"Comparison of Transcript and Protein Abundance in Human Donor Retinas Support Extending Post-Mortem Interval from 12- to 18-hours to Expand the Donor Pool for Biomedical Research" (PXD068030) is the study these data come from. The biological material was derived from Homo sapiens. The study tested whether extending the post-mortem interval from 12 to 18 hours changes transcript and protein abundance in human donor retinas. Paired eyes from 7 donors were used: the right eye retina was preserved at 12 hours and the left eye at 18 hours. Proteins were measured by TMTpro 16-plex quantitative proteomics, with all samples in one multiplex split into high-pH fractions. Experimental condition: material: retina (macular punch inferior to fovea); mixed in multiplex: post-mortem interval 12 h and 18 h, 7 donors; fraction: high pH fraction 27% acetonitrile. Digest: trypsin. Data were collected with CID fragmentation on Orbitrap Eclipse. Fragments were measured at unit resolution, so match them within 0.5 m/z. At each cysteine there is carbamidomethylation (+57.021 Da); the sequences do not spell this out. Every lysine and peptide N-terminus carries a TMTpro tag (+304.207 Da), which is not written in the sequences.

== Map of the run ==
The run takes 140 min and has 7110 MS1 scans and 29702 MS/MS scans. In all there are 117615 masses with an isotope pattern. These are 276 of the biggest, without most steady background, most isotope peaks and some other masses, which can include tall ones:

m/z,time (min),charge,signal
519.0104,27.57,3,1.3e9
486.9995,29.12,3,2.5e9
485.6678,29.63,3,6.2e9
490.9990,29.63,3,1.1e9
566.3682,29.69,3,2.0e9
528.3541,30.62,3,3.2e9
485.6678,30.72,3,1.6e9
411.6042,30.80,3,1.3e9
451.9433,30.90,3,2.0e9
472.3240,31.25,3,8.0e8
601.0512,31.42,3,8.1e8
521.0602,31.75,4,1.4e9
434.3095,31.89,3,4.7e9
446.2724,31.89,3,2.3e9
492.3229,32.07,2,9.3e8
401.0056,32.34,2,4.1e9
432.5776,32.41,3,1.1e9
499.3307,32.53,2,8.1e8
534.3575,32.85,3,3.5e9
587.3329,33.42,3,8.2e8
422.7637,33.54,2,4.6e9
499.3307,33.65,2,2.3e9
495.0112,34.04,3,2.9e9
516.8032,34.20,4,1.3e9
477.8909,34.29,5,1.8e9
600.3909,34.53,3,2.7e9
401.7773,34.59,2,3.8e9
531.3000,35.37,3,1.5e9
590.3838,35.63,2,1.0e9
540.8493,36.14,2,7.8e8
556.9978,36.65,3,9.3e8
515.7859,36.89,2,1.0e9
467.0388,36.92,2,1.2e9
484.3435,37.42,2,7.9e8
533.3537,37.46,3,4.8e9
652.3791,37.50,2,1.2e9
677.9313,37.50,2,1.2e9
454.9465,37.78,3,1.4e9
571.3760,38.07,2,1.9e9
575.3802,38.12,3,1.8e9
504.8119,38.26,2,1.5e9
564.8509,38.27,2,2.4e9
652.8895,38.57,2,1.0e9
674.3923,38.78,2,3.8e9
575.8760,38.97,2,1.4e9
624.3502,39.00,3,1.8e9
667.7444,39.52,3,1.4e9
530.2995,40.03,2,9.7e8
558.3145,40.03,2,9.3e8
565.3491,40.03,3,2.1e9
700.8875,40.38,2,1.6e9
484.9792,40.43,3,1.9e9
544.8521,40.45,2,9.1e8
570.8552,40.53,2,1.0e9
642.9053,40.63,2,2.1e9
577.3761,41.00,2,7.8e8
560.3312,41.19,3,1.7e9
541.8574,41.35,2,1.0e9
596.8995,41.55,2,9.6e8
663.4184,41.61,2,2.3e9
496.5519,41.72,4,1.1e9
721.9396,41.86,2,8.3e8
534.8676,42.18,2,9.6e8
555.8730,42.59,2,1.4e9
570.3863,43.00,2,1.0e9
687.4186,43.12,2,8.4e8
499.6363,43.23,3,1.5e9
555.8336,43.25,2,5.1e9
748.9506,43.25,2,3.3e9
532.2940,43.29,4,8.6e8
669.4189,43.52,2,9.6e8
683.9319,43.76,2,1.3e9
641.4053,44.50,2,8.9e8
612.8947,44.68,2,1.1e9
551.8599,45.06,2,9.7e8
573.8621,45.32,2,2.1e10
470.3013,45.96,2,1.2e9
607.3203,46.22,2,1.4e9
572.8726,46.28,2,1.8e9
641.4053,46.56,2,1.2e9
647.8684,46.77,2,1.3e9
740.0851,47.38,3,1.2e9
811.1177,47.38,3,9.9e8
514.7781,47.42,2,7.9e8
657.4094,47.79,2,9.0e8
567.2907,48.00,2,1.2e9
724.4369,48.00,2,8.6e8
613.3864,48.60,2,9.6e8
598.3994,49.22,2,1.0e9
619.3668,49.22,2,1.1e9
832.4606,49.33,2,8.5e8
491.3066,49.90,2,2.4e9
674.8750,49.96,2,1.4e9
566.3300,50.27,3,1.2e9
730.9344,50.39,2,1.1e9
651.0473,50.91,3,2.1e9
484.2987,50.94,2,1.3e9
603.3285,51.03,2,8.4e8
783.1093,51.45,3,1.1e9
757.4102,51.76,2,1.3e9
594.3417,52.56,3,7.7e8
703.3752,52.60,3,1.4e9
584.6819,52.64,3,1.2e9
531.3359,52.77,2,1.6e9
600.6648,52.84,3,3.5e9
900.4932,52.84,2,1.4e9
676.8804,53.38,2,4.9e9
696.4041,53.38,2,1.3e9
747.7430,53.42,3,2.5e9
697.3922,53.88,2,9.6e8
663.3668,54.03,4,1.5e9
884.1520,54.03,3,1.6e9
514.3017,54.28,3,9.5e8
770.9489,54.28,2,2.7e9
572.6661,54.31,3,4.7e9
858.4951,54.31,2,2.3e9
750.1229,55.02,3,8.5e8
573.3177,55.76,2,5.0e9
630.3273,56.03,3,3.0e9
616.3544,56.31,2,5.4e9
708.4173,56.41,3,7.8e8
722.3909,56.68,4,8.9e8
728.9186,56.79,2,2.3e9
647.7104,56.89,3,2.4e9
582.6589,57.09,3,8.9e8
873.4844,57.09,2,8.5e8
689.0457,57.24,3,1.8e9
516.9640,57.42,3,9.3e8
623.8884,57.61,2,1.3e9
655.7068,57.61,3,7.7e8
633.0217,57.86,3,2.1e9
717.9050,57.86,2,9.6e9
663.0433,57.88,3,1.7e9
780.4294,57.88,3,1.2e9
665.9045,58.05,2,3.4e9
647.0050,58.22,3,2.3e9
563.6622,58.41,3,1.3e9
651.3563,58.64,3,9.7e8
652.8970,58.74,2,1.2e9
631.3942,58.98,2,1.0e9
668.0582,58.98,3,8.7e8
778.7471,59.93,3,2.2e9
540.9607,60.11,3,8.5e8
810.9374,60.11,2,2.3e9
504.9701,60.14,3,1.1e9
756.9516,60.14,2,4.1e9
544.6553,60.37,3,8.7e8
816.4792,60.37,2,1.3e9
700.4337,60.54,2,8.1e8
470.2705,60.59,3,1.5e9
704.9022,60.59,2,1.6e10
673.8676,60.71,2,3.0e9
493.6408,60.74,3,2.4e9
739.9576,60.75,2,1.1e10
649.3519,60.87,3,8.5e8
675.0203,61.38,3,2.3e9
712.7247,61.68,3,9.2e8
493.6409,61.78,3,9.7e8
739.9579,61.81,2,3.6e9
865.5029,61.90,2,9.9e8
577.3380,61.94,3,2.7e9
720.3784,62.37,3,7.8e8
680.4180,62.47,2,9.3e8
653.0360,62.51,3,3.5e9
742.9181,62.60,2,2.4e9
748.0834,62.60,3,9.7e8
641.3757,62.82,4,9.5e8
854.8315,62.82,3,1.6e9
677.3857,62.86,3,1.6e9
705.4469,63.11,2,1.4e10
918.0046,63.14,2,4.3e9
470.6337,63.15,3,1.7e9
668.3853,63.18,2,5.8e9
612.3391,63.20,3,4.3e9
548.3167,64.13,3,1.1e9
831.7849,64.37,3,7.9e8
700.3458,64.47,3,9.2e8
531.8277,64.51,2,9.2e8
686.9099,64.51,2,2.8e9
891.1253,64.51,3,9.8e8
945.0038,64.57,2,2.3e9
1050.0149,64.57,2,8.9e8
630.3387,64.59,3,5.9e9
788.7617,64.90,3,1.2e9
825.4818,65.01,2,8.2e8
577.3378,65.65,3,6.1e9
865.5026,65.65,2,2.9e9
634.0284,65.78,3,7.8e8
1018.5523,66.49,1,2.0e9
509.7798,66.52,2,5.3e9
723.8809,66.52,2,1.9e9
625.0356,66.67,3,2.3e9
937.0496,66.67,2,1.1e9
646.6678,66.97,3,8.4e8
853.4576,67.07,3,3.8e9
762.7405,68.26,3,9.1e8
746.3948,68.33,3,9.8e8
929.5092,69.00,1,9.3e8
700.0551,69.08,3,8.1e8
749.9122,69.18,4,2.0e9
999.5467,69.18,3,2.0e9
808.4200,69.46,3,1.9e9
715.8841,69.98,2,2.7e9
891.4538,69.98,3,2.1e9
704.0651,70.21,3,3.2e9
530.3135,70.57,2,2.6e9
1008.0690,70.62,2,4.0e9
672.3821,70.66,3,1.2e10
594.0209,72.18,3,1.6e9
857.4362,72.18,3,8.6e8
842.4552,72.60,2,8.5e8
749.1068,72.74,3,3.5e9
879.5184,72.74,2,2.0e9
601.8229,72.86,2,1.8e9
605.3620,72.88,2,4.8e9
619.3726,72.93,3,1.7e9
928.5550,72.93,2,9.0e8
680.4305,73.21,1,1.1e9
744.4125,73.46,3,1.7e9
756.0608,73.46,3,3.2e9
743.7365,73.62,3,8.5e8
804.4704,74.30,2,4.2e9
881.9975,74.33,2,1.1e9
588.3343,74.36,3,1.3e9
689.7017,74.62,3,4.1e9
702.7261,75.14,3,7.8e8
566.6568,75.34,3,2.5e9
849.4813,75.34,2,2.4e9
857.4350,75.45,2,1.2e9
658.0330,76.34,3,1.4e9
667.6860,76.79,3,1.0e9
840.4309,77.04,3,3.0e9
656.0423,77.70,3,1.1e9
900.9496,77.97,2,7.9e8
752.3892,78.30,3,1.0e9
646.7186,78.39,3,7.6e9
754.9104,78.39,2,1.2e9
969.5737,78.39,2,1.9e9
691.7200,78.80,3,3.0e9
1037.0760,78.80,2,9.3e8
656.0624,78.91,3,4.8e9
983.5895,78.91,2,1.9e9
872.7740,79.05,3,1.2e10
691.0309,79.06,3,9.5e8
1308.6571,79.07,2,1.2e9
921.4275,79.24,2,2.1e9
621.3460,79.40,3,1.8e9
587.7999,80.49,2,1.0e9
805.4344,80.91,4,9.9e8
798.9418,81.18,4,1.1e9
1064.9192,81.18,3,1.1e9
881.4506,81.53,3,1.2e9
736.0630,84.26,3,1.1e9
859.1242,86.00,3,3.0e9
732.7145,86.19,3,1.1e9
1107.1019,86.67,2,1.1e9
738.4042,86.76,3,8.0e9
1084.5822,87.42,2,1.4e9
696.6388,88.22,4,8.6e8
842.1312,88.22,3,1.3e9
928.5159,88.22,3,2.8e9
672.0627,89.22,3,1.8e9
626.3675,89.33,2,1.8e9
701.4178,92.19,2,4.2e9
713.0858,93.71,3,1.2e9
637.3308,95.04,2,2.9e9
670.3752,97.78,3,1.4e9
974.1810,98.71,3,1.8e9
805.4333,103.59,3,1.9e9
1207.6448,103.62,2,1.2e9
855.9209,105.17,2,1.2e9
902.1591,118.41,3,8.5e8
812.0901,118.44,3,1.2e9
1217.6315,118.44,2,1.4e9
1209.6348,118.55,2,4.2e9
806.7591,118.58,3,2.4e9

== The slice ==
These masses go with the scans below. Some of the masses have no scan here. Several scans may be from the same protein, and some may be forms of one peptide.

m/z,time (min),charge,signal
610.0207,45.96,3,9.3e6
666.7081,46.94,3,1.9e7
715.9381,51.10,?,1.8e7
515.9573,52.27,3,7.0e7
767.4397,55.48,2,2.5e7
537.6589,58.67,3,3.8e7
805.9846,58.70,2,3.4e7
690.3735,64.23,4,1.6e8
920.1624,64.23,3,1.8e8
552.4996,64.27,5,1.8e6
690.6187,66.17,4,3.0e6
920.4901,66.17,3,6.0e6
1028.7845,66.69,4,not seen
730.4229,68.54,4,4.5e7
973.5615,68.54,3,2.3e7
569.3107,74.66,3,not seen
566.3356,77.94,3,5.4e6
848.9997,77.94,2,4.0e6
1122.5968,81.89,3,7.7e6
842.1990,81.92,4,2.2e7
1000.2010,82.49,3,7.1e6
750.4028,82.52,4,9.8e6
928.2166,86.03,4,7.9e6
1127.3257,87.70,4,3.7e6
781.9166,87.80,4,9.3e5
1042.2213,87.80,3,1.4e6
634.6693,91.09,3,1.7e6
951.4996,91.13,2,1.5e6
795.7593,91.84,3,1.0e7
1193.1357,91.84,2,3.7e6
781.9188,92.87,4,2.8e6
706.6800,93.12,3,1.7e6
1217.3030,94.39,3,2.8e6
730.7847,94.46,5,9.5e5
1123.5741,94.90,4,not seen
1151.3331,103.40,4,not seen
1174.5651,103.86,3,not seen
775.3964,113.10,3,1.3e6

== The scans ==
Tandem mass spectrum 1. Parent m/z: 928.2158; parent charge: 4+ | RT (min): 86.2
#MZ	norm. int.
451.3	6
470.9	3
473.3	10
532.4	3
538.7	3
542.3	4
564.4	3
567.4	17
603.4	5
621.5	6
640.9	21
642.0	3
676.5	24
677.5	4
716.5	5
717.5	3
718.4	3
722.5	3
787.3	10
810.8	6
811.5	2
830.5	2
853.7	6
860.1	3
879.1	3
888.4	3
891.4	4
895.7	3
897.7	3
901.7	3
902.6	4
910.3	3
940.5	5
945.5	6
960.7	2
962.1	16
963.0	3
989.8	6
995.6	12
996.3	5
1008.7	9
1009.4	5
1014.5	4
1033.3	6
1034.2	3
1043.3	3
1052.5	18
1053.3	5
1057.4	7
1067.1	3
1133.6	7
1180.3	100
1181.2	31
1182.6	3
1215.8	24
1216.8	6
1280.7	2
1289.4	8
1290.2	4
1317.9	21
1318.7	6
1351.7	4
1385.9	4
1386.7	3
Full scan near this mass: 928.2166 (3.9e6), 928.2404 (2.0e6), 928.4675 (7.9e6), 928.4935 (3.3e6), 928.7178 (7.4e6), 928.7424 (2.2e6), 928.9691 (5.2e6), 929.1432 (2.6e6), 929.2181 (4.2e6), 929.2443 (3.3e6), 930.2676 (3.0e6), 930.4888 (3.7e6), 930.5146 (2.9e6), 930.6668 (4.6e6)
Peptide: VQALNDMGFAPEPAVVMGHSGEDLPMVAPGNVR (confidence 90%)
Source protein: Neuronal cell adhesion molecule (NRCAM, Q92823)
Fragment annotation:
473.3,b6++
532.4,b2
542.3,y5
567.4,b8++
603.4,b3
640.9,b9++
676.5,b10++
716.5,b4
717.5,b4 isotope
787.3,y23+++
830.5,b5
940.5,y9
945.5,b6
1133.6,b8
1180.3,y23++
1215.8,y24++
1289.4,y25++
1317.9,y26++
1351.7,b10
1385.9,b24++

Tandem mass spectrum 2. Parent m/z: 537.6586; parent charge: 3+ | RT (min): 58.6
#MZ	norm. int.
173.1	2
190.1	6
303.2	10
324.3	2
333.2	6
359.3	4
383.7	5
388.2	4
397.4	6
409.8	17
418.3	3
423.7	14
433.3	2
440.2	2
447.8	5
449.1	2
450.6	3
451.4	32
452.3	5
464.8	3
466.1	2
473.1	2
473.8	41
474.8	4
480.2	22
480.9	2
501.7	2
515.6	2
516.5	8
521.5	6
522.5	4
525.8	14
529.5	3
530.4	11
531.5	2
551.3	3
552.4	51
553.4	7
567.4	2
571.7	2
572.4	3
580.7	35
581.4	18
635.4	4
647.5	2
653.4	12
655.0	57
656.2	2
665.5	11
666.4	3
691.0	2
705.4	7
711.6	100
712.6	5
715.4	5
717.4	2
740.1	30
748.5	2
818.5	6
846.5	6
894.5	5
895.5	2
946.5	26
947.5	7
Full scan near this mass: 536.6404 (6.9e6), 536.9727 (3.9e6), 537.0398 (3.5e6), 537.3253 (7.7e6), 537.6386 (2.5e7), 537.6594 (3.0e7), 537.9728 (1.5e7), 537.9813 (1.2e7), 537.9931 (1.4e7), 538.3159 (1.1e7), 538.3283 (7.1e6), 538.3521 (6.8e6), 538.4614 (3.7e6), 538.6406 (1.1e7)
Peptide: NPEVTTITK (confidence 98%)
Source protein: Titin (TTN, Q8WZ42)
Fragment annotation:
333.2,y3++
383.7,y4++
423.7,b5++
433.3,y1-H2O
451.4,y1
452.3,y1 isotope
473.8,b6++
530.4,b7++
552.4,y2
553.4,y2 isotope
580.7,b8++
665.5,y3
666.4,y3 isotope
748.5,y4-H2O
946.5,b6
947.5,b6 isotope

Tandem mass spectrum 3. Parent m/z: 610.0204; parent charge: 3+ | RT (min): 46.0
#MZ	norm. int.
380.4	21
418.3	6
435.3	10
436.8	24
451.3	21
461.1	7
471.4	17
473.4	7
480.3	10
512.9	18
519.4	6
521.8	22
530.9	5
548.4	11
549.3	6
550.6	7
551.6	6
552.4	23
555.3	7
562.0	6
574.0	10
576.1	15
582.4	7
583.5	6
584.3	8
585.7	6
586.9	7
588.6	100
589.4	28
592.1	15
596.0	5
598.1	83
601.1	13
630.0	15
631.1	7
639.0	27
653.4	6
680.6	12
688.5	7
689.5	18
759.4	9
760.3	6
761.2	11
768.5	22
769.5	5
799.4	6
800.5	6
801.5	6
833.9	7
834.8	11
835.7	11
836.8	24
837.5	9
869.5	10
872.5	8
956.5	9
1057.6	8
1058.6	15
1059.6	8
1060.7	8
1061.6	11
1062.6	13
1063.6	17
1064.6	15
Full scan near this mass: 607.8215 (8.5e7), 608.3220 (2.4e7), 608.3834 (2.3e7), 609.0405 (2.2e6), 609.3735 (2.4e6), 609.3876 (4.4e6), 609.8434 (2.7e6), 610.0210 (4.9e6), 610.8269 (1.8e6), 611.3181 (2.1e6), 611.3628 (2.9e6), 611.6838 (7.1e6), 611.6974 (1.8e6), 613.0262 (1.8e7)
Peptide: HFVALSTN(deam)TTK (confidence 99%)
Source protein: Glucose-6-phosphate isomerase (GPI, P06744)
Fragment annotation:
380.4,b4++
435.3,y5++
436.8,b5++
451.3,y1
471.4,b6-H2O++
480.3,b6++
521.8,b7-H2O++
530.9,b7++
552.4,y2
588.6,b8++
589.4,b2
630.0,b9-H2O++
639.0,b9++
653.4,y3
680.6,b10-H2O++
688.5,b3
689.5,b10++
759.4,b4
768.5,y4
769.5,y4 isotope
869.5,y5
872.5,b5
956.5,y6
1060.7,b7

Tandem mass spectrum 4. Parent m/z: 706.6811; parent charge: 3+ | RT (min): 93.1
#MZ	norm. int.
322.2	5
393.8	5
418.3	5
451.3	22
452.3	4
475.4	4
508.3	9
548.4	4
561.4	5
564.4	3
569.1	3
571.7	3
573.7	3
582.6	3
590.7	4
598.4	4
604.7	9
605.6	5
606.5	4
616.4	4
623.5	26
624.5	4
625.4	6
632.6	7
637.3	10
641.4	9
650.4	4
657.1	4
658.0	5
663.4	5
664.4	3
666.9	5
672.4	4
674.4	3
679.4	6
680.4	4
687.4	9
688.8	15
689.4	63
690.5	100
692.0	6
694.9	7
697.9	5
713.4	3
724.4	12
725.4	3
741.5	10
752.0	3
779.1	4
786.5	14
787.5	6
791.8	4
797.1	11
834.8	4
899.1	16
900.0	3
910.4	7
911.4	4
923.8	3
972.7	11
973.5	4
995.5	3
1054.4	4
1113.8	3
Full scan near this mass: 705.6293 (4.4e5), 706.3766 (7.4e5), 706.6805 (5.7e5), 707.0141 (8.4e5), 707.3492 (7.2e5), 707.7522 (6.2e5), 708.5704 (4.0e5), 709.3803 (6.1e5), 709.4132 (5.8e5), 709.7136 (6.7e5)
Peptide: PDVAVYDGSWSEWFR (confidence 90%)
Source protein: Thiosulfate sulfurtransferase (TST, Q16762)
Fragment annotation:
322.2,y2
508.3,y3
604.7,b9++
616.4,b3
637.3,y4
666.9,y10++
687.4,b4
688.8,b10-H2O++
724.4,y5
725.4,y5 isotope
741.5,b11++
752.0,y12++
786.5,b5
787.5,b5 isotope
797.1,b12-H2O++
899.1,b13++
910.4,y6
911.4,y6 isotope
972.7,b14++
1054.4,y8

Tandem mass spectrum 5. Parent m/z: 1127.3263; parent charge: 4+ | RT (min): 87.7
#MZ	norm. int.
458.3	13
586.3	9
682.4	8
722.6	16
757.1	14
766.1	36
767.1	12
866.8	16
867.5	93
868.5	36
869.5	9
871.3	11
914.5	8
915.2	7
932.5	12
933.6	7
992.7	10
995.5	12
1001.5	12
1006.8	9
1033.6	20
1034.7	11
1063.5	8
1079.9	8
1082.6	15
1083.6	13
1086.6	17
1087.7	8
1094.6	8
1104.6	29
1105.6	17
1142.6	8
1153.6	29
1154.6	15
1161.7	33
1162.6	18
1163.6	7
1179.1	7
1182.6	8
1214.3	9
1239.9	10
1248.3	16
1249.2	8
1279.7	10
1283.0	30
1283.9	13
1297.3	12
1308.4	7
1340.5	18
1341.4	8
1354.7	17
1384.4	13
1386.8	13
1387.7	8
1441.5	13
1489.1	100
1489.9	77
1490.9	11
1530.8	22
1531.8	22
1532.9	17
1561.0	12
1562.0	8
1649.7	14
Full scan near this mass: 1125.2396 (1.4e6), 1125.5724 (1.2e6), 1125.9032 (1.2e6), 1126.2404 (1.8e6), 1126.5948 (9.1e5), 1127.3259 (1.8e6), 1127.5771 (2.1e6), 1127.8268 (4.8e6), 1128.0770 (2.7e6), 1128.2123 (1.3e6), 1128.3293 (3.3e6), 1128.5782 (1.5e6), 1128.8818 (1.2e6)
Peptide: YTLSYTAGPQGSPLSDPDVQITGNNIM(ox)LVASQPALQGPER (confidence 90%)
Source protein: Basement membrane-specific heparan sulfate proteoglycan core protein (HSPG2, P98160)
Fragment annotation:
458.3,y4
586.3,y5
682.4,b3
757.1,y14++
766.1,b12++
867.5,y8
868.5,y8 isotope
932.5,b5
933.6,b5 isotope
995.5,y9
1006.8,y19++
1033.6,b6
1034.7,b6 isotope
1063.5,y20++
1082.6,y10
1083.6,y10 isotope
1086.6,b7-H2O
1087.7,b7-H2O isotope
1104.6,b7
1105.6,b7 isotope
1153.6,y11
1154.6,y11 isotope
1161.7,b8
1162.6,b8 isotope
1182.6,b20-H2O++
1248.3,b21++
1283.0,y24++
1340.5,y25++
1384.4,b24++
1386.8,b10
1387.7,b10 isotope
1441.5,b25++
1489.1,y28++
1530.8,b12
1561.0,y30++

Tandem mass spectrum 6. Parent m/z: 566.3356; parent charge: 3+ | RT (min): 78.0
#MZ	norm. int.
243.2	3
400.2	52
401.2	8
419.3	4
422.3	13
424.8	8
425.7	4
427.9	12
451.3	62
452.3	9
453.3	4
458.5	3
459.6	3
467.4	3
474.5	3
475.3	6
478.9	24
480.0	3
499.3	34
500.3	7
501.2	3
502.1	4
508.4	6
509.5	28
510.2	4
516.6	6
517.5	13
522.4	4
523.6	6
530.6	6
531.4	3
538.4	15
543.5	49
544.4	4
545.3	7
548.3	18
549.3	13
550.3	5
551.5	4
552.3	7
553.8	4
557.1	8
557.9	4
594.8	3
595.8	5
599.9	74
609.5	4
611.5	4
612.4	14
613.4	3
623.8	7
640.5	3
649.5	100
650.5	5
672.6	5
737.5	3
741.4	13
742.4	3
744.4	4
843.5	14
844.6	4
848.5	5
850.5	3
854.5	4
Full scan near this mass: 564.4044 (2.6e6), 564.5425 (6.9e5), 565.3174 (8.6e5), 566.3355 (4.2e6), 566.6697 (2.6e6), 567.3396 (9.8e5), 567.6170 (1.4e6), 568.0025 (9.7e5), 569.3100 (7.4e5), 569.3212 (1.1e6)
Peptide: GIPDGVLELVPQR (confidence 99%)
Source protein: Basement membrane-specific heparan sulfate proteoglycan core protein (HSPG2, P98160)
Fragment annotation:
400.2,y3
401.2,y3 isotope
422.3,b6++
427.9,y7++
475.3,b2
478.9,b7++
499.3,y4
500.3,y4 isotope
543.5,b8++
599.9,b9++
612.4,y5
613.4,y5 isotope
649.5,b10++
741.4,y6
742.4,y6 isotope
744.4,b5
843.5,b6
844.6,b6 isotope
854.5,y7

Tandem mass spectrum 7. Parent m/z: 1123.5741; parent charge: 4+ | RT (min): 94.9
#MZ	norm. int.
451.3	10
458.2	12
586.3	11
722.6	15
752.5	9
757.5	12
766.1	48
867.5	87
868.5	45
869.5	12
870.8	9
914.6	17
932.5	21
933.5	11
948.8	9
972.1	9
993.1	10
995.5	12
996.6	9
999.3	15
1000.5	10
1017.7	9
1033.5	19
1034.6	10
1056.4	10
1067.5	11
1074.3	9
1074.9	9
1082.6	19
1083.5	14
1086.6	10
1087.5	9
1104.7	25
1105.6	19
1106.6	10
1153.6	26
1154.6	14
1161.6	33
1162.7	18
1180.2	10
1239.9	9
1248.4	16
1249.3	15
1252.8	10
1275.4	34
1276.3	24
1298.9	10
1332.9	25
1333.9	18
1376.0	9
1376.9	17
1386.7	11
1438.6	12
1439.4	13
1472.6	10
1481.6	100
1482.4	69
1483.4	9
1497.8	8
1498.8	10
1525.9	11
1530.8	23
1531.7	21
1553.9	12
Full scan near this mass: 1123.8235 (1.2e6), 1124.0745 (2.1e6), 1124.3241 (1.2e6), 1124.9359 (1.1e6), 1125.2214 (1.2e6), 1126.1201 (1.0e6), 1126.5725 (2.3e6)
Peptide: YTLSYTAGPQGSPLSDPDVQITGNN(deam)IMLVASQPALQGPER (confidence 35%); alternatively YTLSYTAGPQGSPLSDPDVQITGN(deam)NIMLVASQPALQGPER (confidence 35%); alternatively something unlisted (confidence 30%)
Localization is not certain.
Source protein: Basement membrane-specific heparan sulfate proteoglycan core protein (HSPG2, P98160), if the peptide is right
Fragment annotation, assuming the first:
458.2,y4
586.3,y5
766.1,b12++
867.5,y8
868.5,y8 isotope
914.6,b5-H2O or b15++
932.5,b5
933.5,b5 isotope
995.5,y9
996.6,y9 isotope
999.3,y19++
1033.5,b6
1034.6,b6 isotope
1082.6,y10
1083.5,y10 isotope
1086.6,b7-H2O
1104.7,b7
1105.6,b7 isotope
1153.6,y11
1154.6,y11 isotope
1161.6,b8
1162.7,b8 isotope
1248.4,b21++
1252.8,y12
1275.4,y24++
1298.9,b22++
1332.9,y25++
1386.7,b10
1481.6,y28++
1530.8,b12
1531.7,b12 isotope

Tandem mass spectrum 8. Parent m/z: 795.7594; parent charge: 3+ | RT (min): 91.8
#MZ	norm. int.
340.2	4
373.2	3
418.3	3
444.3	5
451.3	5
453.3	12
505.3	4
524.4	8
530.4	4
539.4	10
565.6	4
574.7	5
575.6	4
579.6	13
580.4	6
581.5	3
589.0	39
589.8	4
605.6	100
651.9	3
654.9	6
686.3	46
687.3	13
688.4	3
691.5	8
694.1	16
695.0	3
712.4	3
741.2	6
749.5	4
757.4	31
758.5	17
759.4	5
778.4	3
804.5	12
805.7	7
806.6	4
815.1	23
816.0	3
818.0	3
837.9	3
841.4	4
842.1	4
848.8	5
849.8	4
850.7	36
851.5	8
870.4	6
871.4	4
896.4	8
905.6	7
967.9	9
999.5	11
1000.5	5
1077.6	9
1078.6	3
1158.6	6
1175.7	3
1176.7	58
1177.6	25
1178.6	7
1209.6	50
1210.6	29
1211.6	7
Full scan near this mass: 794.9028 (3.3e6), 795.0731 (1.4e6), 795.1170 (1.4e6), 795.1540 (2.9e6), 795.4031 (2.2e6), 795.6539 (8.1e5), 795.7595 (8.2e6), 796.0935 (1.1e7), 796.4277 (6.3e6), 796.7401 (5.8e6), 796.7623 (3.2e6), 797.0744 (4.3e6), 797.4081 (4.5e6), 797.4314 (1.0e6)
Peptide: ISWLTN(deam)GVPIEIAPDDPSR (confidence 95%)
Source protein: Neuronal cell adhesion molecule (NRCAM, Q92823)
Fragment annotation:
418.3,b1
453.3,b5++
505.3,b2
539.4,b7++
589.0,b8++
605.6,y11++
654.9,y12++
686.3,y6
687.3,y6 isotope
691.5,b3
694.1,b10++
749.5,b11-H2O++
757.4,y7
804.5,b4
805.7,b4 isotope
815.1,b12++
850.7,b13++
870.4,y8
871.4,y8 isotope
905.6,b5
999.5,y9
1000.5,y9 isotope
1077.6,b7
1078.6,b7 isotope
1176.7,b8
1177.6,b8 isotope
1209.6,y11
1210.6,y11 isotope

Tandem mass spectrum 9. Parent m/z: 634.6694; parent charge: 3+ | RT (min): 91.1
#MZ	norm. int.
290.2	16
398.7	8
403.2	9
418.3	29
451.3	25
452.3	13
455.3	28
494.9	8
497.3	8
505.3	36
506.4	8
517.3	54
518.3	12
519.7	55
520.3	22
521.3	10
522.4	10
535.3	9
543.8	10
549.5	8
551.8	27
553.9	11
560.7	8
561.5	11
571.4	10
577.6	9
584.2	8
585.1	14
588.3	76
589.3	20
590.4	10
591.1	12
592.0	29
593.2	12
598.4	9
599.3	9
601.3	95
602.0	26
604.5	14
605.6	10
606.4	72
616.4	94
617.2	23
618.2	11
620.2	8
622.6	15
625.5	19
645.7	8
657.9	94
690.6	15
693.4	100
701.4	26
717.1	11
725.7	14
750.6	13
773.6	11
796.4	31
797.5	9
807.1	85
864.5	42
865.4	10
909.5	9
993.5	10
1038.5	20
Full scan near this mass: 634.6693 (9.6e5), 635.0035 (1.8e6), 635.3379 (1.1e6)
Peptide: FSEGALEYLANLDR (confidence 99%)
Source protein: Maestro heat-like repeat-containing protein family member 1 (MROH1, Q8NDA8)
Fragment annotation:
290.2,y2
398.7,b5++
403.2,y3
497.3,y8++
517.3,y4
518.3,y4 isotope
519.7,b7++
553.9,y9++
588.3,y5
601.3,b8++
657.9,b9++
693.4,b10++
701.4,y6
750.6,b11++
796.4,b5
797.5,b5 isotope
807.1,b12++
864.5,y7 or b13++
909.5,b6
993.5,y8
1038.5,b7

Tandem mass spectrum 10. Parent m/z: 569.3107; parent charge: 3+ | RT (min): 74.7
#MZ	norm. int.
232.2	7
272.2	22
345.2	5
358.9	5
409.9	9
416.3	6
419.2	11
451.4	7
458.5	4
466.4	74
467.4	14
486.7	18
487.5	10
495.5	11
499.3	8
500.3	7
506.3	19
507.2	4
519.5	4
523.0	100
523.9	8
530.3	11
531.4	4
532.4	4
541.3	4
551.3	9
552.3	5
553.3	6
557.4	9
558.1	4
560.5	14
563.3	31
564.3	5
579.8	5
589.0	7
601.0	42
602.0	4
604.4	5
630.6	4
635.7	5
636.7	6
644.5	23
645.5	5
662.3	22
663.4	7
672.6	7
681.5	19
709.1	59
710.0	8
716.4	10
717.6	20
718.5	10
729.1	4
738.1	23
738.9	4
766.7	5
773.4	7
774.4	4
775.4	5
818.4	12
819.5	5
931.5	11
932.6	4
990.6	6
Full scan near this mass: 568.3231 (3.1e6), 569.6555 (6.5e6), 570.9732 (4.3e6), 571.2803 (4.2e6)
Peptide: LEGLDTGWNALGR (confidence 98%)
Source protein: Spectrin beta chain, erythrocytic (SPTB, P11277)
Fragment annotation:
232.2,y2
345.2,y3
358.9,y6++
416.3,y4
495.5,y9++
530.3,y5
531.4,y5 isotope
563.3,prec-H2O+++
589.0,b8++
604.4,b3
681.5,b10++
716.4,y6
717.6,b4
718.5,b4 isotope
738.1,b11++
773.4,y7
774.4,y7 isotope
990.6,b7

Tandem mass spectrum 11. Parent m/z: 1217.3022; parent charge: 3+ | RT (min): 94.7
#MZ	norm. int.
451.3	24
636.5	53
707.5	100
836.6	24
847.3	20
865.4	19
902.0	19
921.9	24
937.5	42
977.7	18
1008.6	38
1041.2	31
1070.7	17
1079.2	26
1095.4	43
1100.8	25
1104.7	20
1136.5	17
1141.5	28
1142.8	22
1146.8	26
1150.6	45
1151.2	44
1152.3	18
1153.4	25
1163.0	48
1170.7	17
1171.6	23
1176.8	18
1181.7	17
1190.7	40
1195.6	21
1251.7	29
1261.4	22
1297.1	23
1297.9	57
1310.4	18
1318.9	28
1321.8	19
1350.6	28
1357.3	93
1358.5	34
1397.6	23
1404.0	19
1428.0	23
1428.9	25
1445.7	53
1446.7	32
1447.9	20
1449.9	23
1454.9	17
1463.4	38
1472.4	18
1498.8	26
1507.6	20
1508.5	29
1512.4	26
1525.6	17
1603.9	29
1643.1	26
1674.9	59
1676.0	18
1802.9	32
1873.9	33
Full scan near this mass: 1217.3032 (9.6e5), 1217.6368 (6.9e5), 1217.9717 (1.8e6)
Peptide: QQVEGTAQEAVSAAGAAAQQVVDQATEAGQK (confidence 99%)
Source protein: Adipogenesis regulatory factor (ADIRF, Q15847)
Fragment annotation:
451.3,y1
636.5,y3
707.5,y4
836.6,y5
902.0,b16++
937.5,y6
1008.6,y7
1146.8,b8
1150.6,b21++
1251.7,y9
1321.8,b24++
1350.6,y10
1357.3,b25++
1445.7,b11
1446.7,b11 isotope
1449.9,y11
1463.4,b27-H2O++
1472.4,b27++
1498.8,b28-H2O++
1507.6,b28++
1603.9,b13
1674.9,b14
1676.0,b14 isotope
1802.9,b16
1873.9,b17

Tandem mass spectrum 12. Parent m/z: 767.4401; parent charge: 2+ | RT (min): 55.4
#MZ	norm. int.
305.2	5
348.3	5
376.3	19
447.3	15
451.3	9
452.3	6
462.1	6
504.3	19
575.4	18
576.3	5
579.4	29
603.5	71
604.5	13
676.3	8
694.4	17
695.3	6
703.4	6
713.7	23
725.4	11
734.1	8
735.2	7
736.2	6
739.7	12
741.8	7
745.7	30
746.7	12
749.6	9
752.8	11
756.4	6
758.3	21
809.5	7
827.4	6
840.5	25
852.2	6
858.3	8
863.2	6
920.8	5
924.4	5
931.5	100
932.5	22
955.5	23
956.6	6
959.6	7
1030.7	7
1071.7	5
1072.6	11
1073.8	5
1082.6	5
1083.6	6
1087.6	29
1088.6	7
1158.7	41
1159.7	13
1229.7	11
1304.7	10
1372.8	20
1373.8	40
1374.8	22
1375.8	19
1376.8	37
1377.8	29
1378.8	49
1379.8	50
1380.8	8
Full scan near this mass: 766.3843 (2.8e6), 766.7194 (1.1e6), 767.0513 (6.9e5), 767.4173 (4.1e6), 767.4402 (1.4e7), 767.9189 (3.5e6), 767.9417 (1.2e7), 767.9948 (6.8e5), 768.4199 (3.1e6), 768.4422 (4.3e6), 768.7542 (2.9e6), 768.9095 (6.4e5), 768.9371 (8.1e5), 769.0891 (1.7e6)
Peptide: AAGVPSATITWR (confidence 99%)
Source protein: Basement membrane-specific heparan sulfate proteoglycan core protein (HSPG2, P98160)
Fragment annotation:
348.3,a1
376.3,b1
447.3,b2
462.1,y3
504.3,b3
575.4,y4
576.3,y4 isotope
603.5,b4
604.5,b4 isotope
676.3,y5
758.3,prec-H2O++
840.5,b7-H2O
931.5,y8
932.5,y8 isotope
959.6,b8
1030.7,y9
1072.6,b9
1073.8,b9 isotope
1087.6,y10
1088.6,y10 isotope
1158.7,y11
1159.7,y11 isotope

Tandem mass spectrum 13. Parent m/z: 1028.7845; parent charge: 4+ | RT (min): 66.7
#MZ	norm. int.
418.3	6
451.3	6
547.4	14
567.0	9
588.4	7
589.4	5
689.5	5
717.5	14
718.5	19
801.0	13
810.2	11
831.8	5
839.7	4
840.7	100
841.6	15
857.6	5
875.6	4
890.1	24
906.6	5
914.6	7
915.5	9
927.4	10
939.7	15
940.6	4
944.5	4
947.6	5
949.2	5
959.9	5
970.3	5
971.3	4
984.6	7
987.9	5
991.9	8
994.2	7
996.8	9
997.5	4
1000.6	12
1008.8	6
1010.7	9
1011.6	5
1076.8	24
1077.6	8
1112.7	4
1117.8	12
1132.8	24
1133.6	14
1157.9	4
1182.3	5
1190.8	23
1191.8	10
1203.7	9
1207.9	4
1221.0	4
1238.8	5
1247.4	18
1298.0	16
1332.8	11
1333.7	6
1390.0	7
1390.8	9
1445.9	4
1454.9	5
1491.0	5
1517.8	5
Peptide: IEPSSSQVAEGQTLDLNCVVPGQSHAQVTWHK picked at isotope +1 (confidence 50%); alternatively IEPSSSQVAEGQTLDLN(deam)CVVPGQSHAQVTWHK (confidence 40%)
Deamidation and a 13C precursor both add about 1 Da.
Source protein: Basement membrane-specific heparan sulfate proteoglycan core protein (HSPG2, P98160)
Fragment annotation, assuming the first:
418.3,b1
451.3,y1
547.4,b2
567.0,b8++
588.4,y2
718.5,y16+++
810.2,b13++
840.7,y12++
857.6,y4-H2O
875.6,y4
890.1,y13++
927.4,y22+++
939.7,y14++
1076.8,y16++
1117.8,b18++
1132.8,b8
1133.6,b8 isotope
1190.8,y18++
1203.7,b9
1247.4,y19++
1298.0,y20++
1332.8,b10
1333.7,b10 isotope
1454.9,y23++
1517.8,b12

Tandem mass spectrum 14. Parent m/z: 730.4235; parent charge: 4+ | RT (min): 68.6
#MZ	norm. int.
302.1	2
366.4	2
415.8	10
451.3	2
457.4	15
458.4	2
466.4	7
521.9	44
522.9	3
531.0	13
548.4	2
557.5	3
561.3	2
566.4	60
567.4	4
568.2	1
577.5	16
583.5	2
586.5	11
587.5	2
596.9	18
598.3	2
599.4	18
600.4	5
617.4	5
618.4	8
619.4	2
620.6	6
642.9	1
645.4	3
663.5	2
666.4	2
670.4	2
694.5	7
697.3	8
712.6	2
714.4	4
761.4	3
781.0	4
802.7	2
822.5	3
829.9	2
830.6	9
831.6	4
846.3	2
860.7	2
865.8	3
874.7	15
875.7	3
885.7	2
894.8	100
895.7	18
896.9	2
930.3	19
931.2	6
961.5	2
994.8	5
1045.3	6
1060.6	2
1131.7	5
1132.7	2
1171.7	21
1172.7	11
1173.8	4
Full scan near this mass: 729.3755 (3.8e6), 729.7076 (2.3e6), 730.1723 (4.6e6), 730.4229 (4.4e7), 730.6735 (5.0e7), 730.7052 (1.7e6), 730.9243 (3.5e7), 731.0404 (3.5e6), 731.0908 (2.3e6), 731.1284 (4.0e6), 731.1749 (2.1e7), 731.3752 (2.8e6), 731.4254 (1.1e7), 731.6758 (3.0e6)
Peptide: AELLVTEAPSKPITVTVEEQR (confidence 99%)
Source protein: Basement membrane-specific heparan sulfate proteoglycan core protein (HSPG2, P98160)
Fragment annotation:
415.8,b5++
531.0,b7++
561.3,y4
566.4,b8++
577.5,y10-H2O++
586.5,y10++
596.9,y13+++
618.4,b3
619.4,b3 isotope
761.4,y6
830.6,b5
831.6,b5 isotope
874.7,b11++
894.8,y13++
930.3,y14++
961.5,y8
994.8,y15++
1045.3,y16++
1060.6,b7
1131.7,b8
1132.7,b8 isotope
1171.7,y10
1172.7,y10 isotope

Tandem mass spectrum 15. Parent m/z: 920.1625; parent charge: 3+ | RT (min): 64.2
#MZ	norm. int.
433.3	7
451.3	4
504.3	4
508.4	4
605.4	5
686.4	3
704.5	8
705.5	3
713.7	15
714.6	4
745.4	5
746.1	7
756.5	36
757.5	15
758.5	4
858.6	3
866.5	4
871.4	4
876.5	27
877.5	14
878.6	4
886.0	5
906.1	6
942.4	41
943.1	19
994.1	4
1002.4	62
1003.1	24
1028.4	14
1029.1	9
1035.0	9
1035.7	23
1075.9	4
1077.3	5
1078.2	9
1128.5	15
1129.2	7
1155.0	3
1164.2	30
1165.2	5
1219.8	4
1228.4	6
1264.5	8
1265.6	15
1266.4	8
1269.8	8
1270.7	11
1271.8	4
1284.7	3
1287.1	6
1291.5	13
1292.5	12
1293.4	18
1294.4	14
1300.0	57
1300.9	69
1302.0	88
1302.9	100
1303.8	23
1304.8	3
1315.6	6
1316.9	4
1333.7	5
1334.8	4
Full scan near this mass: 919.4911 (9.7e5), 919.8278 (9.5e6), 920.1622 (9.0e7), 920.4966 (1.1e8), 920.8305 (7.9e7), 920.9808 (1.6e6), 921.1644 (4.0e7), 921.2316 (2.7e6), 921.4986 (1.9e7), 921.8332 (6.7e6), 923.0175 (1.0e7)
Peptide: QATVGDINTERPGMLDFTGK (confidence 99%)
Source protein: Acyl-CoA-binding protein (DBI, P07108)
Fragment annotation:
451.3,y1
504.3,b2
508.4,y2
605.4,b3
704.5,b4
705.5,b4 isotope
713.7,y10++
745.4,b11++
756.5,y4
757.5,y4 isotope
858.6,b6-H2O
871.4,y5
876.5,b6
877.5,b6 isotope
942.4,y14++
1002.4,b16++
1028.4,y16++
1128.5,y18++
1269.8,y9
1315.6,b10-H2O
1333.7,b10
1334.8,b10 isotope

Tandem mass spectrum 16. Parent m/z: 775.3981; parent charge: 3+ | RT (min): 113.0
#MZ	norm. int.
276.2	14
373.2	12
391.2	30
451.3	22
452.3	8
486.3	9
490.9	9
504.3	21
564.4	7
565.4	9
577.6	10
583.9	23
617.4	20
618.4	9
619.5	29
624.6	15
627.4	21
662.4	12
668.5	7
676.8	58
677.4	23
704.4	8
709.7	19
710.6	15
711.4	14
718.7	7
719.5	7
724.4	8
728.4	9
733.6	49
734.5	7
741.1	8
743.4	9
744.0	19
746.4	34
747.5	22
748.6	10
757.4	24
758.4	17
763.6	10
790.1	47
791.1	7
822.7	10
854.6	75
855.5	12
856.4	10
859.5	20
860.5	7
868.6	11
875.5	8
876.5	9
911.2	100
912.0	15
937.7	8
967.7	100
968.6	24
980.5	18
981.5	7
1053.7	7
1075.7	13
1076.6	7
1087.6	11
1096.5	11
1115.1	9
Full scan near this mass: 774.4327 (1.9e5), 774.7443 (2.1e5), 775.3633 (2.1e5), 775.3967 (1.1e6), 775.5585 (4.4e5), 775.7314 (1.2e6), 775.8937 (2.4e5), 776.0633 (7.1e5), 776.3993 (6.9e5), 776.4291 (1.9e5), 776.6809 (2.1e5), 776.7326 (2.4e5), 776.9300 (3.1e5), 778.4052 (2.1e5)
Peptide: DGLNEM(ox)WADLLELIDTR (confidence 90%)
Source protein: Spectrin beta chain, erythrocytic (SPTB, P11277)
Fragment annotation:
276.2,y2
373.2,y3-H2O
391.2,y3
486.3,y4-H2O
504.3,y4
617.4,y5
618.4,y5 isotope
619.5,b8++
676.8,b9++
704.4,b4
724.4,b10-H2O++
728.4,y6-H2O
733.6,b10++
746.4,y6
790.1,b11++
854.6,b12++
859.5,y7
860.5,y7 isotope
911.2,b13++
967.7,b14++
980.5,b6
981.5,b6 isotope
1075.7,b16++
1087.6,y9

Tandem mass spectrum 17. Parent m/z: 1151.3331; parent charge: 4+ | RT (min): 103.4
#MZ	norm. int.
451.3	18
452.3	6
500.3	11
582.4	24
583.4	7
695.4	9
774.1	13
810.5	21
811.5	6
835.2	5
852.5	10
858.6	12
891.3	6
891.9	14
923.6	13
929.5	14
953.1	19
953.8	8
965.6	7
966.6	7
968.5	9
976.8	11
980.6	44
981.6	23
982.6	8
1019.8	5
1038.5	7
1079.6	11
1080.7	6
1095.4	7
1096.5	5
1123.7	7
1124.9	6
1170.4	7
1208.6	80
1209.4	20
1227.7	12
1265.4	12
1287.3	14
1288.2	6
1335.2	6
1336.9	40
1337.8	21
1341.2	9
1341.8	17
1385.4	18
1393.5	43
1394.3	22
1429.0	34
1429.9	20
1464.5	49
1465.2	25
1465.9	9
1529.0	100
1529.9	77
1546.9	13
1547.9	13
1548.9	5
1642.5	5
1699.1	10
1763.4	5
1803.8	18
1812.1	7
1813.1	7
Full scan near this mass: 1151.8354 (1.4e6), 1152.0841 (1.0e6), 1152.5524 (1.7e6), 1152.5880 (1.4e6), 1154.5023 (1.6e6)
Peptide: DSSNPYPNFNFNISHQGDYAVLAAEPELQVGIDIMK (confidence 90%)
Source protein: L-aminoadipate-semialdehyde dehydrogenase-phosphopantetheinyl transferase (AASDHPPT, Q9NRN7)
Fragment annotation:
451.3,y1
452.3,y1 isotope
582.4,y2
583.4,y2 isotope
695.4,y3
774.1,y11++
810.5,y4
811.5,y4 isotope
923.6,y5
968.5,b6
980.6,y6
981.6,y6 isotope
1079.6,y7
1080.7,y7 isotope
1123.7,y18-H2O++
1170.4,b18++
1287.3,b20++
1336.9,b21++
1393.5,b22++
1429.0,b23++
1464.5,b24++
1529.0,b25++
1546.9,y11
1547.9,y11 isotope
1812.1,b30++

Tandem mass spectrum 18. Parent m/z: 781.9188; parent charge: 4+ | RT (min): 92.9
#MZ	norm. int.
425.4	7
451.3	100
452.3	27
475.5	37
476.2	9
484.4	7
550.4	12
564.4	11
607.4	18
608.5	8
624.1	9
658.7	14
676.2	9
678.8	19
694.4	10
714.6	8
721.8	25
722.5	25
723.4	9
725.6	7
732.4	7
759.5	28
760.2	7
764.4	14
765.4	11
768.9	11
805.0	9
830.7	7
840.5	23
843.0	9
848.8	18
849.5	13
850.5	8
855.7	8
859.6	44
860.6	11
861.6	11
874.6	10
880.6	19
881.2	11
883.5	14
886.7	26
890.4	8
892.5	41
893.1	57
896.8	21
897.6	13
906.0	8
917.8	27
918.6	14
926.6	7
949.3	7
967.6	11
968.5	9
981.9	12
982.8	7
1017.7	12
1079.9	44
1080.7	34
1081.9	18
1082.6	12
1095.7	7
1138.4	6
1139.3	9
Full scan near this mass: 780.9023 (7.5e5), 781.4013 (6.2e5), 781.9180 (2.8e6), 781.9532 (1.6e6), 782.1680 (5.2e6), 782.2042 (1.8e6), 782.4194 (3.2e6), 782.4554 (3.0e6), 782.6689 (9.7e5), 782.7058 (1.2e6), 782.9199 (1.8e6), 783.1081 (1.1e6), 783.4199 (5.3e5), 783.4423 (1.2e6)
Peptide: unassigned

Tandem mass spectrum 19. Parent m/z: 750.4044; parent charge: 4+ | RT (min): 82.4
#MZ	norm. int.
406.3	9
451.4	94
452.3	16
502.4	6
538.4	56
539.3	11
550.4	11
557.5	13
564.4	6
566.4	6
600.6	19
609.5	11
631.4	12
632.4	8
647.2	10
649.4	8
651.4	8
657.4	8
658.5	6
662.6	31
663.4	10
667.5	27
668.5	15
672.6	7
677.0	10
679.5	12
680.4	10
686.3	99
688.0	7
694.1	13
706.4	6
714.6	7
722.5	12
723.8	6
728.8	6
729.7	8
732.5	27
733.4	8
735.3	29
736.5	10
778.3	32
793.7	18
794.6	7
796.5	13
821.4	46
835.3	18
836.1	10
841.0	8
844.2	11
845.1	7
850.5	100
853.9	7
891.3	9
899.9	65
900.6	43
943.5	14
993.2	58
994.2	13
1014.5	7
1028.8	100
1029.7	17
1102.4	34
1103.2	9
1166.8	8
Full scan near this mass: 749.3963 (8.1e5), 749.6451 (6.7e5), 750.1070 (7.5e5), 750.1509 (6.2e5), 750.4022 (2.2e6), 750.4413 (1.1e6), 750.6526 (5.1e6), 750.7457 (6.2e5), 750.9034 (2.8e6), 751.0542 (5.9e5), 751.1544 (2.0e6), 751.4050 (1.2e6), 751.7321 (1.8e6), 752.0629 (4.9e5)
Peptide: LFLDGEEEKEWAFEESK (confidence 99%)
Source protein: L-aminoadipate-semialdehyde dehydrogenase-phosphopantetheinyl transferase (AASDHPPT, Q9NRN7)
Fragment annotation:
451.4,y1
452.3,y1 isotope
538.4,y2
539.3,y2 isotope
649.4,y3-H2O
667.5,y3
668.5,y3 isotope
793.7,b4
794.6,b4 isotope
796.5,y4
850.5,b5
891.3,b10-H2O++
899.9,b10++
943.5,y5
993.2,b11++
1014.5,y6
1028.8,b12++
1102.4,b13++
1166.8,b14++

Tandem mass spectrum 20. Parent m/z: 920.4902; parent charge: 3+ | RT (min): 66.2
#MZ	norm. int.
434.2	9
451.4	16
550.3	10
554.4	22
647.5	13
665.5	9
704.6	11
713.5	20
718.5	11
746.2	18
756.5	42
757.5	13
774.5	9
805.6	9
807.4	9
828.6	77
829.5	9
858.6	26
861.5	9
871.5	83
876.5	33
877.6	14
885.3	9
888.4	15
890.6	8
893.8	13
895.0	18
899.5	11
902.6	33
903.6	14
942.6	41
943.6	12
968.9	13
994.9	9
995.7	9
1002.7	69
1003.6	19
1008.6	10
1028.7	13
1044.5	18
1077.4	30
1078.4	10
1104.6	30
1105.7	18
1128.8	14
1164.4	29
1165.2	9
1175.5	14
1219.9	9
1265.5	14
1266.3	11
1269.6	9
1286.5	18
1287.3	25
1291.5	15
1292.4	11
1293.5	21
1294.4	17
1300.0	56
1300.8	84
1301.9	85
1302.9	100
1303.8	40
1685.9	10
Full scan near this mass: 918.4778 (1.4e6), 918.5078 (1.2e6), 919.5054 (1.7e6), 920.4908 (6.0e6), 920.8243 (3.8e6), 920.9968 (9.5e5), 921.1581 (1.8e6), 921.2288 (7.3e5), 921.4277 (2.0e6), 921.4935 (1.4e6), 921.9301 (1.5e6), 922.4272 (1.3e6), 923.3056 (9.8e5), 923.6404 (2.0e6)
Relative to scan 15, the neutral mass is about 0.98 Da heavier. The peaks in common include that scan's y1, y4, y5, y9, y10++, y14++, y16++ and y18++.
Peptide: QATVGDIN(deam)TERPGMLDFTGK (confidence 95%)
Source protein: Acyl-CoA-binding protein (DBI, P07108)
Fragment annotation:
434.2,y1-NH3
451.4,y1
704.6,b4 or y10-H2O++
713.5,y10++
746.2,b11++
756.5,y4
757.5,y4 isotope
828.6,y12++
871.5,y5
876.5,b6
877.6,b6 isotope
888.4,b14++
942.6,y14++
1002.7,b16++
1028.7,y16++
1104.6,b8
1105.7,b8 isotope
1128.8,y18++
1164.4,y19++
1269.6,y9

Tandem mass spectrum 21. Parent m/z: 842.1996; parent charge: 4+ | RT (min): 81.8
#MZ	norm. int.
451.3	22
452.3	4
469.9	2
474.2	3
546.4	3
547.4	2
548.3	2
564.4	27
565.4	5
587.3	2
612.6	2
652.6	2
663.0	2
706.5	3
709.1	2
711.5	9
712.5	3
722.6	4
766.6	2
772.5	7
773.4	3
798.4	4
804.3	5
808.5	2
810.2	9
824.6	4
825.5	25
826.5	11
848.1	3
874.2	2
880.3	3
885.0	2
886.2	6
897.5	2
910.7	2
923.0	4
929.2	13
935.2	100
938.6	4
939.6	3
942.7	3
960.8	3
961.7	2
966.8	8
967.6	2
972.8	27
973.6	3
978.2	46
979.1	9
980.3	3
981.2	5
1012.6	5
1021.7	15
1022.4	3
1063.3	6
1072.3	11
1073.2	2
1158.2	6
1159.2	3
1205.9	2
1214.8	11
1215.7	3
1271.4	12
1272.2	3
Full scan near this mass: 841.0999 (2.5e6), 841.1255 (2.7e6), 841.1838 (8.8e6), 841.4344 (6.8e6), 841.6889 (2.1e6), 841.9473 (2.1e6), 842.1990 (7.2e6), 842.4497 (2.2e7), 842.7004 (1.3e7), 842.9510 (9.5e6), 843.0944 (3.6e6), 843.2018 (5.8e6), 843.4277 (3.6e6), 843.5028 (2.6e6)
Peptide: IEPELDGSAQVTSHDASTN(deam)GLINFIK (confidence 90%)
Source protein: Glucose-6-phosphate isomerase (GPI, P06744)
Fragment annotation:
451.3,y1
452.3,y1 isotope
546.4,y2-H2O
564.4,y2
565.4,y2 isotope
711.5,y3
712.5,y3 isotope
808.5,y4-NH3
825.5,y4
826.5,y4 isotope
885.0,b14++
938.6,y5
939.6,y5 isotope
978.2,b16++
1021.7,b17++
1072.3,b18++
1158.2,b20++
1214.8,b21++
1271.4,b22++

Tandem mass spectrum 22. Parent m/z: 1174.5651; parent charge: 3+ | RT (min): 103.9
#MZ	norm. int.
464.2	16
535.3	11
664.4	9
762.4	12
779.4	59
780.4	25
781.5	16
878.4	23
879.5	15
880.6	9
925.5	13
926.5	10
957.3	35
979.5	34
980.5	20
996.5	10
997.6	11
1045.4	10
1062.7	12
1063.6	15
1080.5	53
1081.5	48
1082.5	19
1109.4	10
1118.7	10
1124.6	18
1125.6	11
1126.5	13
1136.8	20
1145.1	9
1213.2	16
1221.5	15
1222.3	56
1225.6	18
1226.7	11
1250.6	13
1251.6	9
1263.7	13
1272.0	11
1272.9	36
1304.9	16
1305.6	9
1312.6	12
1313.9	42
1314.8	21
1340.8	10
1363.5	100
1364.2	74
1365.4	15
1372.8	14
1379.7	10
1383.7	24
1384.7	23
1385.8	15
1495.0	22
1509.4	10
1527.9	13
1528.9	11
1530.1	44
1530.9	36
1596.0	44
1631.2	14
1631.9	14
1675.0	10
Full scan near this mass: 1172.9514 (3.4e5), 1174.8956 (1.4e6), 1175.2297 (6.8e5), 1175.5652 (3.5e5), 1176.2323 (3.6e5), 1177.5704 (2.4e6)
Peptide: FYFYAQTSAGSGSQITEEAVTTVDEAMASR (confidence 99%)
Source protein: a variant or close relative of Neuronal cell adhesion molecule (NRCAM, Q92823)
Fragment annotation:
464.2,y4
535.3,y5
664.4,y6
762.4,b3
779.4,y7
780.4,y7 isotope
878.4,y8
879.5,y8 isotope
925.5,b4
957.3,b15++
979.5,y9
980.5,y9 isotope
996.5,b5
1080.5,y10
1124.6,b6
1125.6,b6 isotope
1136.8,b18++
1221.5,b20++
1225.6,b7
1226.7,b7 isotope
1250.6,y12
1251.6,y12 isotope
1263.7,y25++
1272.0,b21++
1312.6,b8
1313.9,b22-H2O++
1363.5,b23-H2O++
1379.7,y13
1383.7,b9
1384.7,b9 isotope
1527.9,b11
1528.9,b11 isotope
1530.1,b26++

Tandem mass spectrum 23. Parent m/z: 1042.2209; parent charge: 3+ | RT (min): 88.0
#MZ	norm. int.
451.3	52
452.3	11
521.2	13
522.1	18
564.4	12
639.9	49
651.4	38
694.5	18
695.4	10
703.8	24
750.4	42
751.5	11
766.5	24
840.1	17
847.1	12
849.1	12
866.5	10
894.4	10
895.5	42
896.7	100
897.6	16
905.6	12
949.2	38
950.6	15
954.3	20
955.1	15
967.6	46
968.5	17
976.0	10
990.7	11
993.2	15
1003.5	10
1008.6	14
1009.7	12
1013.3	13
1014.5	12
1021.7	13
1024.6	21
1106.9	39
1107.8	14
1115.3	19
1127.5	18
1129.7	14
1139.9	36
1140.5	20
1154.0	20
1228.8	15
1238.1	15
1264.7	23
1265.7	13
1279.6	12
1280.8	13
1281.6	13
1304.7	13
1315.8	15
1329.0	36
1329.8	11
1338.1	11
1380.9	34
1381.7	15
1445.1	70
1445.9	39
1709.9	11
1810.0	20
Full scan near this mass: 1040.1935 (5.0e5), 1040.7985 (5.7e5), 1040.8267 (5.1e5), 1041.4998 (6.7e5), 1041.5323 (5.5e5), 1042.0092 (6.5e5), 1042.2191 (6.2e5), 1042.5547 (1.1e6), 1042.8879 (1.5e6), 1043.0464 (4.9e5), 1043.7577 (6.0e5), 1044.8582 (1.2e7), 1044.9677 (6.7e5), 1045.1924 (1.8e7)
Peptide: EFIATTPSITTETISTTMEN(deam)SLK (confidence 98%)
Source protein: Band 4.1-like protein 1 (EPB41L1, Q9H4G0)
Fragment annotation:
451.3,y1
452.3,y1 isotope
564.4,y2 or y7++
651.4,y3
694.5,b3
695.4,b3 isotope
766.5,y4
840.1,b13-H2O++
849.1,b13++
866.5,b5
895.5,y5
896.7,b14-H2O++
905.6,b14++
949.2,b15++
967.6,b6
968.5,b6 isotope
990.7,b16-H2O++
1008.6,y6-H2O
1106.9,b18-H2O++
1127.5,y7
1228.8,y8 or b20-H2O++
1238.1,b20++
1264.7,b9
1265.7,b9 isotope
1281.6,b21++
1315.8,y9
1329.0,b22-H2O++
1810.0,b14

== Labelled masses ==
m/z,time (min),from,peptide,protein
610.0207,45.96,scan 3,HFVALSTN(deam)TTK,GPI
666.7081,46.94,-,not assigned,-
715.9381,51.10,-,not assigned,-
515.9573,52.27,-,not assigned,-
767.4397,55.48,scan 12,AAGVPSATITWR,HSPG2
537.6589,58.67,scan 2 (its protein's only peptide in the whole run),NPEVTTITK,TTN (rests on one peptide)
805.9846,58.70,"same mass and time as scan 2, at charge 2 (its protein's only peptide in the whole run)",NPEVTTITK,TTN (rests on one peptide)
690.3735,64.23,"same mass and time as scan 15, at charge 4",QATVGDINTERPGMLDFTGK,DBI
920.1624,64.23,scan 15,QATVGDINTERPGMLDFTGK,DBI
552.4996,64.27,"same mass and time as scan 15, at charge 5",QATVGDINTERPGMLDFTGK,DBI
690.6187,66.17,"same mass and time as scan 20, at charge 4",QATVGDIN(deam)TERPGMLDFTGK,DBI
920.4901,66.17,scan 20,QATVGDIN(deam)TERPGMLDFTGK,DBI
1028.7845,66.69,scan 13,IEPSSSQVAEGQTLDLNCVVPGQSHAQVTWHK picked at isotope +1 (uncertain),HSPG2
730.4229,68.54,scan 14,AELLVTEAPSKPITVTVEEQR,HSPG2
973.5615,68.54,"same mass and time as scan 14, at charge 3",AELLVTEAPSKPITVTVEEQR,HSPG2
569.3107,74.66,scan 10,LEGLDTGWNALGR,SPTB
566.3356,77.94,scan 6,GIPDGVLELVPQR,HSPG2
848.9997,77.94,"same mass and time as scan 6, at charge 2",GIPDGVLELVPQR,HSPG2
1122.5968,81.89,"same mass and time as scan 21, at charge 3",IEPELDGSAQVTSHDASTN(deam)GLINFIK,GPI
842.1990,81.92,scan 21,IEPELDGSAQVTSHDASTN(deam)GLINFIK,GPI
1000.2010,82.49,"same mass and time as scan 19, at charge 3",LFLDGEEEKEWAFEESK,AASDHPPT
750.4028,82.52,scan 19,LFLDGEEEKEWAFEESK,AASDHPPT
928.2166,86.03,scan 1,VQALNDMGFAPEPAVVMGHSGEDLPMVAPGNVR,NRCAM
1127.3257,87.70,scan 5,YTLSYTAGPQGSPLSDPDVQITGNNIM(ox)LVASQPALQGPER,HSPG2
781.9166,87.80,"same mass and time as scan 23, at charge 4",EFIATTPSITTETISTTMEN(deam)SLK,EPB41L1
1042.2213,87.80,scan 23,EFIATTPSITTETISTTMEN(deam)SLK,EPB41L1
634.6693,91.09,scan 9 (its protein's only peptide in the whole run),FSEGALEYLANLDR,MROH1 (rests on one peptide)
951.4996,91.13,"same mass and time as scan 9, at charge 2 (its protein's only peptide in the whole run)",FSEGALEYLANLDR,MROH1 (rests on one peptide)
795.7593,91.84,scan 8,ISWLTN(deam)GVPIEIAPDDPSR,NRCAM
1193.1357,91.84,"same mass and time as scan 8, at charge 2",ISWLTN(deam)GVPIEIAPDDPSR,NRCAM
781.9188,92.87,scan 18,not assigned,-
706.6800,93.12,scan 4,PDVAVYDGSWSEWFR,TST
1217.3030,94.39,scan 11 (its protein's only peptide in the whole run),QQVEGTAQEAVSAAGAAAQQVVDQATEAGQK,ADIRF (rests on one peptide)
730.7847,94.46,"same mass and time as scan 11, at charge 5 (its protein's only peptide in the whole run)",QQVEGTAQEAVSAAGAAAQQVVDQATEAGQK,ADIRF (rests on one peptide)
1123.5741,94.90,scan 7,YTLSYTAGPQGSPLSDPDVQITGNN(deam)IMLVASQPALQGPER (only a guess),"HSPG2, if the peptide is right"
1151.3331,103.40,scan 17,DSSNPYPNFNFNISHQGDYAVLAAEPELQVGIDIMK,AASDHPPT
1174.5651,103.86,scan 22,FYFYAQTSAGSGSQITEEAVTTVDEAMASR,a variant or close relative of NRCAM
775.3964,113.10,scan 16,DGLNEM(ox)WADLLELIDTR,SPTB

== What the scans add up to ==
- Scans 1, 8 and 22: 3 peptides of Neuronal cell adhesion molecule (NRCAM, Q92823) or of its close relatives.
- Scans 3 and 21: 2 peptides of Glucose-6-phosphate isomerase (GPI, P06744). These scans cover residues 242-252 and 525-550 of its 558 residues.
- Scans 5, 6, 12, 13 and 14: 5 peptides of Basement membrane-specific heparan sulfate proteoglycan core protein (HSPG2, P98160). These scans cover residues 490-502, 1417-1456, 1759-1779, 1979-1990 and 2345-2376 of its 4391 residues. Scan 7 may belong here too.
- Scans 10 and 16: 2 peptides of Spectrin beta chain, erythrocytic (SPTB, P11277). These scans cover residues 1143-1155 and 1773-1789 of its 2137 residues.
- Scans 17 and 19: 2 peptides of L-aminoadipate-semialdehyde dehydrogenase-phosphopantetheinyl transferase (AASDHPPT, Q9NRN7). These scans cover residues 97-132 and 218-234 of its 309 residues.